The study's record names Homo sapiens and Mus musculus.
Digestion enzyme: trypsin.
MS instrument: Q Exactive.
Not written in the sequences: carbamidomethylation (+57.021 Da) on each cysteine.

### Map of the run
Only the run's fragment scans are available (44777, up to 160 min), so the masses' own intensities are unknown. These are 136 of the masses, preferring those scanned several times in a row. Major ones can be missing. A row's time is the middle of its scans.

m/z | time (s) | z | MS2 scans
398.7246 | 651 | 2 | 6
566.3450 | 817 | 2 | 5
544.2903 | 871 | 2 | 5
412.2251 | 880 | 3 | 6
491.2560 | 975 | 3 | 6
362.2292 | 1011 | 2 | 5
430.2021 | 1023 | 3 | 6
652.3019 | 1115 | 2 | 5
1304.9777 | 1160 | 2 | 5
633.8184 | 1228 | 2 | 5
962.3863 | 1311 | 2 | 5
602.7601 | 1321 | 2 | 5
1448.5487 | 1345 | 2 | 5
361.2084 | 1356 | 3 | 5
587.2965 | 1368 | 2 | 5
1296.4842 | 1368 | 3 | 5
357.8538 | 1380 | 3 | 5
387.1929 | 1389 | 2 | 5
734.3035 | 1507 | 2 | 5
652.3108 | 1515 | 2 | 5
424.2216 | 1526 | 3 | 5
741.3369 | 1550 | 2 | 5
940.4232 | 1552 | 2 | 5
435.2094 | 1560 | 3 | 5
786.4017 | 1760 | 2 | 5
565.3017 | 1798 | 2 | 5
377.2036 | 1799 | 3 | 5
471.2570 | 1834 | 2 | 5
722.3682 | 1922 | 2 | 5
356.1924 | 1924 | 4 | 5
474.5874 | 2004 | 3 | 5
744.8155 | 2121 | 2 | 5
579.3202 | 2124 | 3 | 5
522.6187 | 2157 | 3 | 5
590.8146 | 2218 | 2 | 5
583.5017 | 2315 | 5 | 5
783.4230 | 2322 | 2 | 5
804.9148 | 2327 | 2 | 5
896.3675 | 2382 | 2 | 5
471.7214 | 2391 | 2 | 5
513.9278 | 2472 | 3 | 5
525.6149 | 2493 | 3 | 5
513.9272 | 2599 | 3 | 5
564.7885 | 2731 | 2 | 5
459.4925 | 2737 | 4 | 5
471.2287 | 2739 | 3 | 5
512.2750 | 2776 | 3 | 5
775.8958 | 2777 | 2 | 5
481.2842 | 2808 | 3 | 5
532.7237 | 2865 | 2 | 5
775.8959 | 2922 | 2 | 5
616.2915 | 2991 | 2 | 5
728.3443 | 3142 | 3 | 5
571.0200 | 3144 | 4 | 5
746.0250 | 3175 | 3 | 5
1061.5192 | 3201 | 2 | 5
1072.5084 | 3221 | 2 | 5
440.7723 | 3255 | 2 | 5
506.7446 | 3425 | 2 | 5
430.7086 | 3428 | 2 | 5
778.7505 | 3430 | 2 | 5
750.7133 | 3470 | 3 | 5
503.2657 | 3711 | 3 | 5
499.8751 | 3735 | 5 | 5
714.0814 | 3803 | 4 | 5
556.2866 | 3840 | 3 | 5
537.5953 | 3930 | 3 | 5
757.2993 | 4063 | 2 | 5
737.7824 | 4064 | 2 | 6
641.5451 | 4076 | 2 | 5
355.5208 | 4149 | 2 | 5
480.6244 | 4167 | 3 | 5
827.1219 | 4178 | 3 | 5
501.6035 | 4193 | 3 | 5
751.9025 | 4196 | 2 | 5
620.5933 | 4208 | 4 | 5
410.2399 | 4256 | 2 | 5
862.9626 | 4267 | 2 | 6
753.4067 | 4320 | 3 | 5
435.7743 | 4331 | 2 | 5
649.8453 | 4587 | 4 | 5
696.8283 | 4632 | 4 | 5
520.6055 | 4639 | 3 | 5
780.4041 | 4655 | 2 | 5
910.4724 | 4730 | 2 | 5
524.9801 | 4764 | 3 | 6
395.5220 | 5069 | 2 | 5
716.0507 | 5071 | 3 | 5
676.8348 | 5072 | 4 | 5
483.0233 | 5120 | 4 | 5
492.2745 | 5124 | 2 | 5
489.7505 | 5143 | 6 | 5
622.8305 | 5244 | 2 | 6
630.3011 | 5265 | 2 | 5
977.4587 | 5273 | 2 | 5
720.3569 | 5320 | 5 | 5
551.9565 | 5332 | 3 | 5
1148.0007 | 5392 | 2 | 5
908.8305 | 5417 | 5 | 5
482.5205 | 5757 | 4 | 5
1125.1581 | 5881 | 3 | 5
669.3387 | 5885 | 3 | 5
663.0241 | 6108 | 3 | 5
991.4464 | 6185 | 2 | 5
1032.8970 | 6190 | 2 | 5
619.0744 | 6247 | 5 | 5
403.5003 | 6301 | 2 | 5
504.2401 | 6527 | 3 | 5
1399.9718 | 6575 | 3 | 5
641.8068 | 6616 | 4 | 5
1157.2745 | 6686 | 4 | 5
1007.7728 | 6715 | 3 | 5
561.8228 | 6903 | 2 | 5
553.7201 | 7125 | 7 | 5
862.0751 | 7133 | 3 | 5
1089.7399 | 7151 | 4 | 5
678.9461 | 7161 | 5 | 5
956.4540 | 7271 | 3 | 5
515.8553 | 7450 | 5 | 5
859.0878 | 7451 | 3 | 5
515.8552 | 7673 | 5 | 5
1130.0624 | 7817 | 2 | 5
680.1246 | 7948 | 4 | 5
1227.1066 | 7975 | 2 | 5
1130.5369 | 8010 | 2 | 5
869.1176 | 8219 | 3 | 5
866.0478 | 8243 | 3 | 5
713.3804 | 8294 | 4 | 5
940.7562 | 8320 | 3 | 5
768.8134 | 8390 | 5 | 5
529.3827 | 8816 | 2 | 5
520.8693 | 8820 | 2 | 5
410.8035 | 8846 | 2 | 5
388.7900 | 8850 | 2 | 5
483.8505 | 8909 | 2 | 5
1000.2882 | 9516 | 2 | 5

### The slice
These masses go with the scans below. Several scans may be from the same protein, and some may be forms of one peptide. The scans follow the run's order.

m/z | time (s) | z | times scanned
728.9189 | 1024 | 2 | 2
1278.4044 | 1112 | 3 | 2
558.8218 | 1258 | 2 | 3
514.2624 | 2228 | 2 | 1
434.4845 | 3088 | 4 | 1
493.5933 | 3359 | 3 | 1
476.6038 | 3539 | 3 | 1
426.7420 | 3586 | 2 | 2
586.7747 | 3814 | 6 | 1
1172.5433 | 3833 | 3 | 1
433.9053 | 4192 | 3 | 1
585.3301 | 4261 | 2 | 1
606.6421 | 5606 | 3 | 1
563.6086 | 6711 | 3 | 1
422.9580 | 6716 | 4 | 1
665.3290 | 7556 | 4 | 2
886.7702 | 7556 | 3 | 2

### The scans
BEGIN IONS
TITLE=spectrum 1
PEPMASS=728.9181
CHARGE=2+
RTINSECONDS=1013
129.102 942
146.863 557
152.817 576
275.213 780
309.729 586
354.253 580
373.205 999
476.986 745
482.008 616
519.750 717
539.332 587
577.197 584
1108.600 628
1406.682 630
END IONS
Top hit: not identified

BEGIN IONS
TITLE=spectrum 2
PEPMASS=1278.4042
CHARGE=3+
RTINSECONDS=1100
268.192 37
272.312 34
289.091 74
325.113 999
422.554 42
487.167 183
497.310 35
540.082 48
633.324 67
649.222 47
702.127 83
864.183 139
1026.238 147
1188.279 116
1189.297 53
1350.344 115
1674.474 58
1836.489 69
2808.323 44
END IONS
Top hit: no reliable match

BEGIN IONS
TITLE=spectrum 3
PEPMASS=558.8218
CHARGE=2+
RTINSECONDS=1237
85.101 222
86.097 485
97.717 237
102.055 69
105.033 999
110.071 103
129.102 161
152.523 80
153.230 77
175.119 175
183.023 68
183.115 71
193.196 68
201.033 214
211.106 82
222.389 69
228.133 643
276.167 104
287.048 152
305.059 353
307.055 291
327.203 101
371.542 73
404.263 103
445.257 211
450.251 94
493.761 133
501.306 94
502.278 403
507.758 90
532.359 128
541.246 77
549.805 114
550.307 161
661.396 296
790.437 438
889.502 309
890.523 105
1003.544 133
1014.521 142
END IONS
Top hit: LNVEEKKTR
P(correct): 0.99
Peak identities: 175.119 is y(1), 276.167 is y(2), 404.263 is y(3), 532.359 is y(4), 661.396 is y(5), 790.437 is y(6), 889.502 is y(7), 445.257 is y(7)²⁺, 1003.544 is y(8), 502.278 is y(8)²⁺, 228.133 is b(2), 327.203 is b(3), 493.761 is y(8)-NH3²⁺, 211.106 is b(2)-NH3, 550.307 is parent-NH3²⁺, 86.097 is immonium L/I, 102.055 is immonium E

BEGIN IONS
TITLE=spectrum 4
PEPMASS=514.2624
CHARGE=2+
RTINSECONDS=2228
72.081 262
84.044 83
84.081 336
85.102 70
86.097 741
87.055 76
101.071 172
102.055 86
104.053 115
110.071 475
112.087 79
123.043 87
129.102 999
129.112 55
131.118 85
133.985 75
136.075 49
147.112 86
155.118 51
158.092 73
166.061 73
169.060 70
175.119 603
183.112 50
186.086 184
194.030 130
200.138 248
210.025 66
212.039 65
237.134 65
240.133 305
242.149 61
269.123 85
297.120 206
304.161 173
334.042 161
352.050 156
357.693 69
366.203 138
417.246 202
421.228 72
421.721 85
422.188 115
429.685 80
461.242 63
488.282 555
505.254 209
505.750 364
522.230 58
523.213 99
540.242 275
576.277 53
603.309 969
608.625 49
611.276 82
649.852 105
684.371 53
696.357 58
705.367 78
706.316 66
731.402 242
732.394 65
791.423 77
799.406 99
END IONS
Top hit: [Gln->pyro-Glu]-QGQKDALER
P(correct): 0.99
Peak identities: 175.119 is y(1), 304.161 is y(2), 417.246 is y(3), 488.282 is y(4), 603.309 is y(5), 731.402 is y(6), 366.203 is y(6)²⁺, 169.060 is b(2), 297.120 is b(3), 540.242 is b(5), 611.276 is b(6), 158.092 is y(1)-NH3, 357.693 is y(6)-NH3²⁺, 421.228 is y(7)-H2O²⁺, 421.721 is y(7)-NH3²⁺, 522.230 is b(5)-H2O, 523.213 is b(5)-NH3, 84.044 is a(1), 269.123 is a(3), 505.254 is parent-H2O²⁺, 505.750 is parent-NH3²⁺, 186.086 is internal-GQ, 84.081 is immonium K-NH3, 86.097 is immonium L/I, 101.071 is immonium Q, 102.055 is immonium E, 112.087 is immonium R-NH3, 129.112 is immonium R

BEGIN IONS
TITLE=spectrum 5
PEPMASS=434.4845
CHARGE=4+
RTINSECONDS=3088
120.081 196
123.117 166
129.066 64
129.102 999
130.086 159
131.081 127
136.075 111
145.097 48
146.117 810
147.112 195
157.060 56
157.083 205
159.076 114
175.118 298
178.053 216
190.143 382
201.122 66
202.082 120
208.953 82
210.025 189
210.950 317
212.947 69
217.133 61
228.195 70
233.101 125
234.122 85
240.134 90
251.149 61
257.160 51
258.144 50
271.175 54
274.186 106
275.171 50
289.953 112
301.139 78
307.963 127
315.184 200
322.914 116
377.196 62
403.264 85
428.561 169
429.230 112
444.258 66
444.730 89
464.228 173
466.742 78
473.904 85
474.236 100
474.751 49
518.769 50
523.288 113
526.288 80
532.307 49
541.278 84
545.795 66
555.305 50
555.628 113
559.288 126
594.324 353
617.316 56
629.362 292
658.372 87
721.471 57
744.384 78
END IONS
Top hit: ASNFKPFAKDPEKQK
P(correct): 0.99
Peak identities: 147.112 is y(1), 275.171 is y(2), 403.264 is y(3), 532.307 is y(4), 629.362 is y(5), 315.184 is y(5)²⁺, 744.384 is y(6), 545.795 is y(9)²⁺, 594.324 is y(10)²⁺, 658.372 is y(11)²⁺, 526.288 is y(13)³⁺, 555.305 is y(14)³⁺, 159.076 is b(2), 129.102 is y(1)-H2O, 130.086 is y(1)-NH3, 257.160 is y(2)-H2O, 258.144 is y(2)-NH3, 131.081 is a(2), 444.258 is internal-KPFA, 559.288 is internal-PFAKD, 120.081 is immonium F

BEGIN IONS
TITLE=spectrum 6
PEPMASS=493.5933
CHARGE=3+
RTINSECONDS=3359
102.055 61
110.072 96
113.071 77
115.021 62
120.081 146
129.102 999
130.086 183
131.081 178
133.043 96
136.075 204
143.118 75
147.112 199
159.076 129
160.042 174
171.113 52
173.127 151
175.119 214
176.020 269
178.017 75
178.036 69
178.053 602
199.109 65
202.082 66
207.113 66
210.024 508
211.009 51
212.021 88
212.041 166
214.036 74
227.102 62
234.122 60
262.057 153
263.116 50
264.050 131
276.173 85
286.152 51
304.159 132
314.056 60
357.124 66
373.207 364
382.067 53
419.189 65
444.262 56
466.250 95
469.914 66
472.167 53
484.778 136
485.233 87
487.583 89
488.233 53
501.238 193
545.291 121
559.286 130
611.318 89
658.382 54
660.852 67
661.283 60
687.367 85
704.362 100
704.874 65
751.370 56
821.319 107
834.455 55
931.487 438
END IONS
Compared with scan 5, the neutral mass is about 256.15 Da lighter. Shared peaks include scan 5's b(2) and y(1). Shifted by that mass, divided by the ion's charge: scan 5's y(5) to 373.207 (y(3) here), y(6) to 488.233 (y(4) here), y(10)²⁺ to 466.250 (y(8)²⁺ here), y(14)³⁺ to 469.914 (y(12)³⁺ here).
Top hit: ASNFKPFAKDPEK
P(correct): 0.99
Peak identities: 147.112 is y(1), 373.207 is y(3), 488.233 is y(4), 687.367 is y(6), 931.487 is y(8), 466.250 is y(8)²⁺, 660.852 is y(11)²⁺, 704.362 is y(12)²⁺, 469.914 is y(12)³⁺, 159.076 is b(2), 129.102 is y(1)-H2O, 130.086 is y(1)-NH3, 131.081 is a(2), 487.583 is parent-H2O³⁺, 444.262 is internal-KPFA, 559.286 is internal-PFAKD, 102.055 is immonium E, 120.081 is immonium F

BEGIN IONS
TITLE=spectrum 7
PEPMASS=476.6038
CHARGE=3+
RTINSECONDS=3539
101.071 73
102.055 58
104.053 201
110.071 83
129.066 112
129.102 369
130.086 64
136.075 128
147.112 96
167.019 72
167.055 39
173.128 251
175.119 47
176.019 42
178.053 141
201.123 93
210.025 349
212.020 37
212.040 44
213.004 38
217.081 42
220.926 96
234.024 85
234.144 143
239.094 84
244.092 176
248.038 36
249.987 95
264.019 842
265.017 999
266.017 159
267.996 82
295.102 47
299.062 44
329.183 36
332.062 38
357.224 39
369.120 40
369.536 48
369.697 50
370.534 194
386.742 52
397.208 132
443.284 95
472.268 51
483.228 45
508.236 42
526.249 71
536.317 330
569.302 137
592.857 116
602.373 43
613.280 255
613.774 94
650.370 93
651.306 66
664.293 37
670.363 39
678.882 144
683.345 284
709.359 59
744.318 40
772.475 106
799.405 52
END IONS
Top hit: AGDLGEIGLNKGRK
P(correct): 0.99
Peak identities: 147.112 is y(1), 602.373 is y(5), 772.475 is y(7), 386.742 is y(7)²⁺, 443.284 is y(8)²⁺, 536.317 is y(10)²⁺, 592.857 is y(11)²⁺, 650.370 is y(12)²⁺, 678.882 is y(13)²⁺, 129.066 is b(2), 244.092 is b(3), 129.102 is y(1)-H2O, 130.086 is y(1)-NH3, 670.363 is y(13)-NH3²⁺, 101.071 is a(2), 102.055 is immonium E

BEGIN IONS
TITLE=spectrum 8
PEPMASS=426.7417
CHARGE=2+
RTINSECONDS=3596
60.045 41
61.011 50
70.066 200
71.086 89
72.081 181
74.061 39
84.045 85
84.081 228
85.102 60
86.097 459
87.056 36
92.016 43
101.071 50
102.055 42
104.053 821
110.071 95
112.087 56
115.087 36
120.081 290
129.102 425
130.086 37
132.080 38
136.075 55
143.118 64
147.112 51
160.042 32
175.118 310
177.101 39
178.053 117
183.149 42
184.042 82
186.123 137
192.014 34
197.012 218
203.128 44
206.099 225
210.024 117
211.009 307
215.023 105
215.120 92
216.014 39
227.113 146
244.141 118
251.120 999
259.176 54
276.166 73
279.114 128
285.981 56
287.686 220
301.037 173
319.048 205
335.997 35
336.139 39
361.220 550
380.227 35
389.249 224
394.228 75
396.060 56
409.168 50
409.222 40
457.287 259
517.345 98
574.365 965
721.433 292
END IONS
Top hit: MFGKLTR
P(correct): 0.99
Peak identities: 175.118 is y(1), 276.166 is y(2), 389.249 is y(3), 517.345 is y(4), 259.176 is y(4)²⁺, 574.365 is y(5), 287.686 is y(5)²⁺, 721.433 is y(6), 361.220 is y(6)²⁺, 279.114 is b(2), 336.139 is b(3), 251.120 is a(2), 186.123 is internal-GK, 74.061 is immonium T, 84.081 is immonium K-NH3, 86.097 is immonium L/I, 104.053 is immonium M, 112.087 is immonium R-NH3, 120.081 is immonium F

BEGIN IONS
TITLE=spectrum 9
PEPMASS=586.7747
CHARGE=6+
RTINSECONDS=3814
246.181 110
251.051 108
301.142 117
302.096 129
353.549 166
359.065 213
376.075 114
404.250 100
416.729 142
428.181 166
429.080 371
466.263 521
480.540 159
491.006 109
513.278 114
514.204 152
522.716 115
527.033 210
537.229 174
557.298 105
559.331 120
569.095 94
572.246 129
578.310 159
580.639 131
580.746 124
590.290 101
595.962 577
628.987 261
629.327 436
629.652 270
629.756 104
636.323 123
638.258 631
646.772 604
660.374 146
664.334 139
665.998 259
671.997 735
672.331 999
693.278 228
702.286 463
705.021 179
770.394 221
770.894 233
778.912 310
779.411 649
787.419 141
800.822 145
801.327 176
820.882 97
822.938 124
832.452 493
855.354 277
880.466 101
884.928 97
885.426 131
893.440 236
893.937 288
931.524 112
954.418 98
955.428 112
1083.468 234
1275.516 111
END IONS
Top hit: FTHAKEEDDSDQVEVPRDQENDVGDKQSAVK
P(correct): 0.90
Peak identities: 246.181 is y(2), 404.250 is y(4), 832.452 is y(8), 416.729 is y(8)²⁺, 931.524 is y(9), 466.263 is y(9)²⁺, 893.440 is y(16)²⁺, 595.962 is y(16)³⁺, 628.987 is y(17)³⁺, 671.997 is y(18)³⁺, 705.021 is y(19)³⁺, 537.229 is b(9)²⁺, 580.746 is b(10)²⁺, 1275.516 is b(11), 638.258 is b(11)²⁺, 702.286 is b(12)²⁺, 884.928 is y(16)-NH3²⁺, 693.278 is b(12)-H2O²⁺, 629.327 is y(17)³⁺ iso1, 672.331 is y(18)³⁺ iso1, 885.426 is y(16)-NH3²⁺ iso1, 893.937 is y(16)²⁺ iso1

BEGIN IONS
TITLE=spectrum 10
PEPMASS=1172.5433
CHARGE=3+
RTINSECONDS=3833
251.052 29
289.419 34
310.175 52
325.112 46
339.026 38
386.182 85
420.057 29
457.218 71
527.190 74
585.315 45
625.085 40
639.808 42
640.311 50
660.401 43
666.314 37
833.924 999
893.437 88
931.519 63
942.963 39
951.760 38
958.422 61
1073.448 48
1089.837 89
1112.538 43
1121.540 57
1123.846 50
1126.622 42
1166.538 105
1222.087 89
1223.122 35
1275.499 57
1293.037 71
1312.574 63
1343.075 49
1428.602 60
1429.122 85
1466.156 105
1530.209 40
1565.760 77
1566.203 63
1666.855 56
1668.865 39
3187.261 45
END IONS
Same neutral mass as scan 9, in a different charge state and at about the same time. The peaks in common include that scan's b(11), y(9) and y(16)²⁺.
Top hit: FTHAKEEDDSDQVEVPRDQENDVGDKQSAVK
P(correct): 0.90
Peak identities: 660.401 is y(6), 931.519 is y(9), 893.437 is y(16)²⁺, 942.963 is y(17)²⁺, 1222.087 is y(22)²⁺, 1466.156 is y(26)²⁺, 1530.209 is y(27)²⁺, 1089.837 is y(29)³⁺, 386.182 is b(3), 457.218 is b(4), 585.315 is b(5), 958.422 is b(8), 1073.448 is b(9), 1275.499 is b(11), 1293.037 is b(22)²⁺, 1428.602 is b(25)²⁺, 1112.538 is y(20)-NH3²⁺, 1166.538 is parent-H2O³⁺

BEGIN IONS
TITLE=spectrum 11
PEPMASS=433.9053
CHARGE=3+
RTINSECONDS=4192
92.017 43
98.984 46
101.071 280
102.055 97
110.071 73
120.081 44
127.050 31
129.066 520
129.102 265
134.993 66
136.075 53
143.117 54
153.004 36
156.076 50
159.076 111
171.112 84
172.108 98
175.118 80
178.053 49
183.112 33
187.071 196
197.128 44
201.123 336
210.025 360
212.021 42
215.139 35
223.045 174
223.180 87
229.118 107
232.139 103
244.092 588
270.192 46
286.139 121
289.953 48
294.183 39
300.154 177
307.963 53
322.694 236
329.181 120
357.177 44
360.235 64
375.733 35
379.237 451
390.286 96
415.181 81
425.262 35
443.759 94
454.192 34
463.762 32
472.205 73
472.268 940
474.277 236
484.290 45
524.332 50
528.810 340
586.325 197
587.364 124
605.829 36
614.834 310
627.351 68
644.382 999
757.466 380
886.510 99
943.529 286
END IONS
Relative to scan 7, the neutral mass is about 128.10 Da lighter. Recurring here: scan 7's b(2) and b(3). Moved by the same mass, divided by the ion's charge: that scan's y(5) to 474.277 (y(4) here), y(7) to 644.382 (y(6) here), y(7)²⁺ to 322.694 (y(6)²⁺ here), y(8)²⁺ to 379.237 (y(7)²⁺ here), y(10)²⁺ to 472.268 (y(9)²⁺ here).
Top hit: AGDLGEIGLNKGR
P(correct): 0.99
Peak identities: 175.118 is y(1), 232.139 is y(2), 360.235 is y(3), 474.277 is y(4), 587.364 is y(5), 294.183 is y(5)²⁺, 644.382 is y(6), 322.694 is y(6)²⁺, 757.466 is y(7), 379.237 is y(7)²⁺, 886.510 is y(8), 443.759 is y(8)²⁺, 943.529 is y(9), 472.268 is y(9)²⁺, 528.810 is y(10)²⁺, 586.325 is y(11)²⁺, 614.834 is y(12)²⁺, 129.066 is b(2), 244.092 is b(3), 357.177 is b(4), 172.108 is y(3)-NH3²⁺, 627.351 is y(6)-NH3, 605.829 is y(12)-H2O²⁺, 101.071 is a(2), 329.181 is a(4), 143.117 is internal-LG-CO, 159.076 is internal-GE-CO, 171.112 is internal-LG, 187.071 is internal-GE, 201.123 is internal-DL-CO, 229.118 is internal-DL, 286.139 is internal-GDL, 300.154 is internal-LGE, 415.181 is internal-DLGE, 102.055 is immonium E

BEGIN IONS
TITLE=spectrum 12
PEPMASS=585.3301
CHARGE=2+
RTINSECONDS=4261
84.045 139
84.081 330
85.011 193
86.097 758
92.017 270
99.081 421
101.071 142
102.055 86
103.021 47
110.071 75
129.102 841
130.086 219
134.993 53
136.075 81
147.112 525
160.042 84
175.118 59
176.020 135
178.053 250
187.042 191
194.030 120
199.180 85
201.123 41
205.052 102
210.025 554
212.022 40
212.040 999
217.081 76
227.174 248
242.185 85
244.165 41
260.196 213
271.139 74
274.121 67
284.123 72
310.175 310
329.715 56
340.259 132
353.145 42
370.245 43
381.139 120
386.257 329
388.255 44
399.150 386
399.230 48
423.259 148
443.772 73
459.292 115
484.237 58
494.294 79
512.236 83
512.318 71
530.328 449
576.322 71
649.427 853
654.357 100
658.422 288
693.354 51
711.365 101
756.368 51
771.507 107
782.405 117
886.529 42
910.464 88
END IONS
Top hit: [Gln->pyro-Glu]-QATDLKAAQLK
P(correct): 0.99
Peak identities: 147.112 is y(1), 260.196 is y(2), 388.255 is y(3), 459.292 is y(4), 530.328 is y(5), 658.422 is y(6), 329.715 is y(6)²⁺, 771.507 is y(7), 386.257 is y(7)²⁺, 886.529 is y(8), 443.772 is y(8)²⁺, 494.294 is y(9)²⁺, 284.123 is b(3), 399.150 is b(4), 512.236 is b(5), 711.365 is b(7), 782.405 is b(8), 910.464 is b(9), 129.102 is y(1)-H2O, 130.086 is y(1)-NH3, 242.185 is y(2)-H2O, 370.245 is y(3)-H2O, 381.139 is b(4)-H2O, 693.354 is b(7)-H2O, 84.045 is a(1), 484.237 is a(5), 576.322 is parent-H2O²⁺, 271.139 is internal-AAQ, 84.081 is immonium K-NH3, 86.097 is immonium L/I, 101.071 is immonium Q

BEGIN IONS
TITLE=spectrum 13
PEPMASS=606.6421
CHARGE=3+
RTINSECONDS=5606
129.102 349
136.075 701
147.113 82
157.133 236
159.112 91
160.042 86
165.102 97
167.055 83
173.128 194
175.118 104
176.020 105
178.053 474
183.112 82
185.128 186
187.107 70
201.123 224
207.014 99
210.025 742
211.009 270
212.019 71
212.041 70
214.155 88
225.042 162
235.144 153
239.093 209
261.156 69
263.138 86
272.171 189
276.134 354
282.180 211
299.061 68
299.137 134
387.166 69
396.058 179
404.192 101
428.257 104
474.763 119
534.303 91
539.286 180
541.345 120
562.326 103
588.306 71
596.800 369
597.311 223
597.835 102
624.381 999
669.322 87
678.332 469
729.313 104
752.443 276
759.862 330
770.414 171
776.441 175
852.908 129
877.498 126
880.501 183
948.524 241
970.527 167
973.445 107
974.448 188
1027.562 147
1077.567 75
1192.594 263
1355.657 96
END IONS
Top hit: ISVYYN[Deamidated]EATGGKYVPR
P(correct): 0.99
Peak identities: 175.118 is y(1), 272.171 is y(2), 534.303 is y(4), 776.441 is y(7), 948.524 is y(9), 474.763 is y(9)²⁺, 1077.567 is y(10), 539.286 is y(10)²⁺, 1192.594 is y(11), 596.800 is y(11)²⁺, 1355.657 is y(12), 678.332 is y(12)²⁺, 759.862 is y(13)²⁺, 852.908 is y(15)²⁺, 201.123 is b(2), 669.322 is y(12)-H2O²⁺, 183.112 is b(2)-H2O, 282.180 is b(3)-H2O, 173.128 is a(2), 136.075 is immonium Y

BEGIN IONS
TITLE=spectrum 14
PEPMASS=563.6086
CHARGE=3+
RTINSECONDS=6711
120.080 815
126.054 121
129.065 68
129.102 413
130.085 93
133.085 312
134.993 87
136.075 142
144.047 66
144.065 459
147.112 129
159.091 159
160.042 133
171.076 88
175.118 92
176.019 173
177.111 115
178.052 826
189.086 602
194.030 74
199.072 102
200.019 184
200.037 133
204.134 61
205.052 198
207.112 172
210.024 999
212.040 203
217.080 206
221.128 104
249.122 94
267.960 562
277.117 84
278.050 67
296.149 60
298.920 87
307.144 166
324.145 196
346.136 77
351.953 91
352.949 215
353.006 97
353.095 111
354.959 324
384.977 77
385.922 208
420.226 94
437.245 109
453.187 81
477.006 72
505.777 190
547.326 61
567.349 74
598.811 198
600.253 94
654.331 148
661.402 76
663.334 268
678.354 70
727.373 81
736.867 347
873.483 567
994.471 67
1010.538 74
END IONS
Top hit: DTFEWHPDKLLCK
P(correct): 0.99
Peak identities: 147.112 is y(1), 307.144 is y(2), 420.226 is y(3), 661.402 is y(5), 873.483 is y(7), 437.245 is y(7)²⁺, 1010.538 is y(8), 505.777 is y(8)²⁺, 598.811 is y(9)²⁺, 663.334 is y(10)²⁺, 736.867 is y(11)²⁺, 217.080 is b(2), 129.102 is y(1)-H2O, 130.085 is y(1)-NH3, 654.331 is y(10)-H2O²⁺, 199.072 is b(2)-H2O, 346.136 is b(3)-H2O, 189.086 is a(2), 453.187 is internal-EWH, 567.349 is internal-PDKLL, 600.253 is internal-FEWH, 727.373 is internal-PDKLLC, 120.080 is immonium F, 159.091 is immonium W

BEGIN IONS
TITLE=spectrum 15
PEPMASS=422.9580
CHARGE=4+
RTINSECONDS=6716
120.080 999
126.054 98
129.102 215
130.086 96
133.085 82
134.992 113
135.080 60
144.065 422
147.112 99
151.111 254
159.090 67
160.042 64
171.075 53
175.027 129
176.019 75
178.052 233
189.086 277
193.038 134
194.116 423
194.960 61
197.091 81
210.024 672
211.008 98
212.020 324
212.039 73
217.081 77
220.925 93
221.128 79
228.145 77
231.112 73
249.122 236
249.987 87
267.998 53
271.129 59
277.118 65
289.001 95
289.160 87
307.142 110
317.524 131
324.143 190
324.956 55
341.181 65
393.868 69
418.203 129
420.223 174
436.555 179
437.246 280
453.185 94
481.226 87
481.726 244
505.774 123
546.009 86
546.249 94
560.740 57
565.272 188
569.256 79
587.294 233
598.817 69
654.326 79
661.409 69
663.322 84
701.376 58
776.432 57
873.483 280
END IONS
Same neutral mass as scan 14, in a different charge state and at about the same time. Recurring here: that scan's y(1), y(2), y(3), y(5), y(7), y(7)²⁺, y(8)²⁺ and y(9)²⁺.
Top hit: DTFEWHPDKLLCK
P(correct): 0.99
Peak identities: 147.112 is y(1), 307.142 is y(2), 420.223 is y(3), 661.409 is y(5), 776.432 is y(6), 873.483 is y(7), 437.246 is y(7)²⁺, 505.774 is y(8)²⁺, 598.817 is y(9)²⁺, 217.081 is b(2), 129.102 is y(1)-H2O, 130.086 is y(1)-NH3, 654.326 is y(10)-H2O²⁺, 189.086 is a(2), 341.181 is internal-PDK, 453.185 is internal-EWH, 120.080 is immonium F, 159.090 is immonium W

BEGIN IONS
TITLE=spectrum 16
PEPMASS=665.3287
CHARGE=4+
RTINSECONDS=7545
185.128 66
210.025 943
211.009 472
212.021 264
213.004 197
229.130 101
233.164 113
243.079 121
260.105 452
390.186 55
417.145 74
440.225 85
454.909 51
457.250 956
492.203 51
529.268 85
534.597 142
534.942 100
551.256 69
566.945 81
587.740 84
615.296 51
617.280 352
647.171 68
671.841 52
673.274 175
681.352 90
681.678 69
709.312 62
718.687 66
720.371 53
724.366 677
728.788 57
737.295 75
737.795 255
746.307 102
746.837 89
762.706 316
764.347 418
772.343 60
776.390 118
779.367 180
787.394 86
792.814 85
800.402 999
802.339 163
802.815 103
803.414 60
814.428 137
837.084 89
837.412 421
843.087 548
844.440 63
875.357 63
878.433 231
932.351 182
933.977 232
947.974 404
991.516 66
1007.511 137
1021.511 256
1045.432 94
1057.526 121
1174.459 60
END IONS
Top hit: MQIDEREEFGPRLPPVFCPNAR
P(correct): 0.90
Peak identities: 457.250 is y(4), 229.130 is y(4)²⁺, 617.280 is y(5), 764.347 is y(6), 1057.526 is y(9), 529.268 is y(9)²⁺, 814.428 is y(14)²⁺, 724.366 is y(18)³⁺, 762.706 is y(19)³⁺, 800.402 is y(20)³⁺, 843.087 is y(21)³⁺, 260.105 is b(2), 534.597 is b(13)³⁺, 566.945 is b(14)³⁺, 947.974 is b(16)²⁺, 1021.511 is b(17)²⁺, 681.352 is b(17)³⁺, 440.225 is y(4)-NH3, 243.079 is b(2)-NH3

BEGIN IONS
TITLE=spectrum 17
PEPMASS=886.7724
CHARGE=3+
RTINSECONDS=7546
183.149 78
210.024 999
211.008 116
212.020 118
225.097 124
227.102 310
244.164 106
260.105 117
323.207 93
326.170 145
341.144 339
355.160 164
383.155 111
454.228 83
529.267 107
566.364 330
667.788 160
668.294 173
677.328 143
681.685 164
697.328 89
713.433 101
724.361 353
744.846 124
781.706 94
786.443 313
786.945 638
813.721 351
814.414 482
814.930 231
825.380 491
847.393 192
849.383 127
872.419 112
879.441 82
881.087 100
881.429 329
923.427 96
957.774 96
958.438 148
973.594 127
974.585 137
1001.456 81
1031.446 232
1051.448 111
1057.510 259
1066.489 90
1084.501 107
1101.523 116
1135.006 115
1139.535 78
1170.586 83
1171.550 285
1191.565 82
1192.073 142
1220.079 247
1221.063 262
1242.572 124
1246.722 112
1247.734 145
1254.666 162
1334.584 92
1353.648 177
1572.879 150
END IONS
Same neutral mass as scan 16, in a different charge state and at about the same time. Shared peaks include scan 16's b(2), y(9), y(9)²⁺ and y(14)²⁺.
Top hit: MQIDEREEFGPRLPPVFCPNAR
P(correct): 0.90
Peak identities: 1057.510 is y(9), 529.267 is y(9)²⁺, 1170.586 is y(10), 814.414 is y(14)²⁺, 260.105 is b(2), 1031.446 is b(8), 744.846 is b(12)²⁺, 1101.523 is b(18)²⁺, 1242.572 is b(21)²⁺, 1191.565 is y(20)-NH3²⁺, 881.087 is parent-NH3³⁺, 1192.073 is y(20)-NH3²⁺ iso1

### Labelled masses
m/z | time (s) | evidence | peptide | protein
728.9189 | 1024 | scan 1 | unassigned | -
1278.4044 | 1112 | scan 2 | unassigned | -
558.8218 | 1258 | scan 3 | LNVEEKKTR | G3BP1 (or a close relative)
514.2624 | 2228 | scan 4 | [Gln->pyro-Glu]-QGQKDALER | GPATCH1
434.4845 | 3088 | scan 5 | ASNFKPFAKDPEKQK | GPATCH1
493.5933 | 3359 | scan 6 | ASNFKPFAKDPEK | GPATCH1
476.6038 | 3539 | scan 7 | AGDLGEIGLNKGRK | GPATCH1
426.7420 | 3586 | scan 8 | MFGKLTR | GPATCH1
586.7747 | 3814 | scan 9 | FTHAKEEDDSDQVEVPRDQENDVGDKQSAVK | GPATCH1
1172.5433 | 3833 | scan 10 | FTHAKEEDDSDQVEVPRDQENDVGDKQSAVK | GPATCH1
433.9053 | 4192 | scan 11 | AGDLGEIGLNKGR | GPATCH1
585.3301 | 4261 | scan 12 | [Gln->pyro-Glu]-QATDLKAAQLK | GPATCH1
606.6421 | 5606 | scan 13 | ISVYYN[Deamidated]EATGGKYVPR | TUBB
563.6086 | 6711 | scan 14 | DTFEWHPDKLLCK | GPATCH1
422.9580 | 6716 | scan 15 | DTFEWHPDKLLCK | GPATCH1
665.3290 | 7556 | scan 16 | MQIDEREEFGPRLPPVFCPNAR | GPATCH1
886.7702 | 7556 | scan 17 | MQIDEREEFGPRLPPVFCPNAR | GPATCH1

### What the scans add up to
- Scans 4, 5, 6, 7, 8, 9, 10, 11, 12, 14, 15, 16 and 17: 10 peptides of G patch domain-containing protein 1 (GPATCH1, Q9BRR8, Homo sapiens). These scans cover residues 265-278, 451-461, 500-514, 525-533, 569-599, 602-621 and 822-843 of its 931 residues.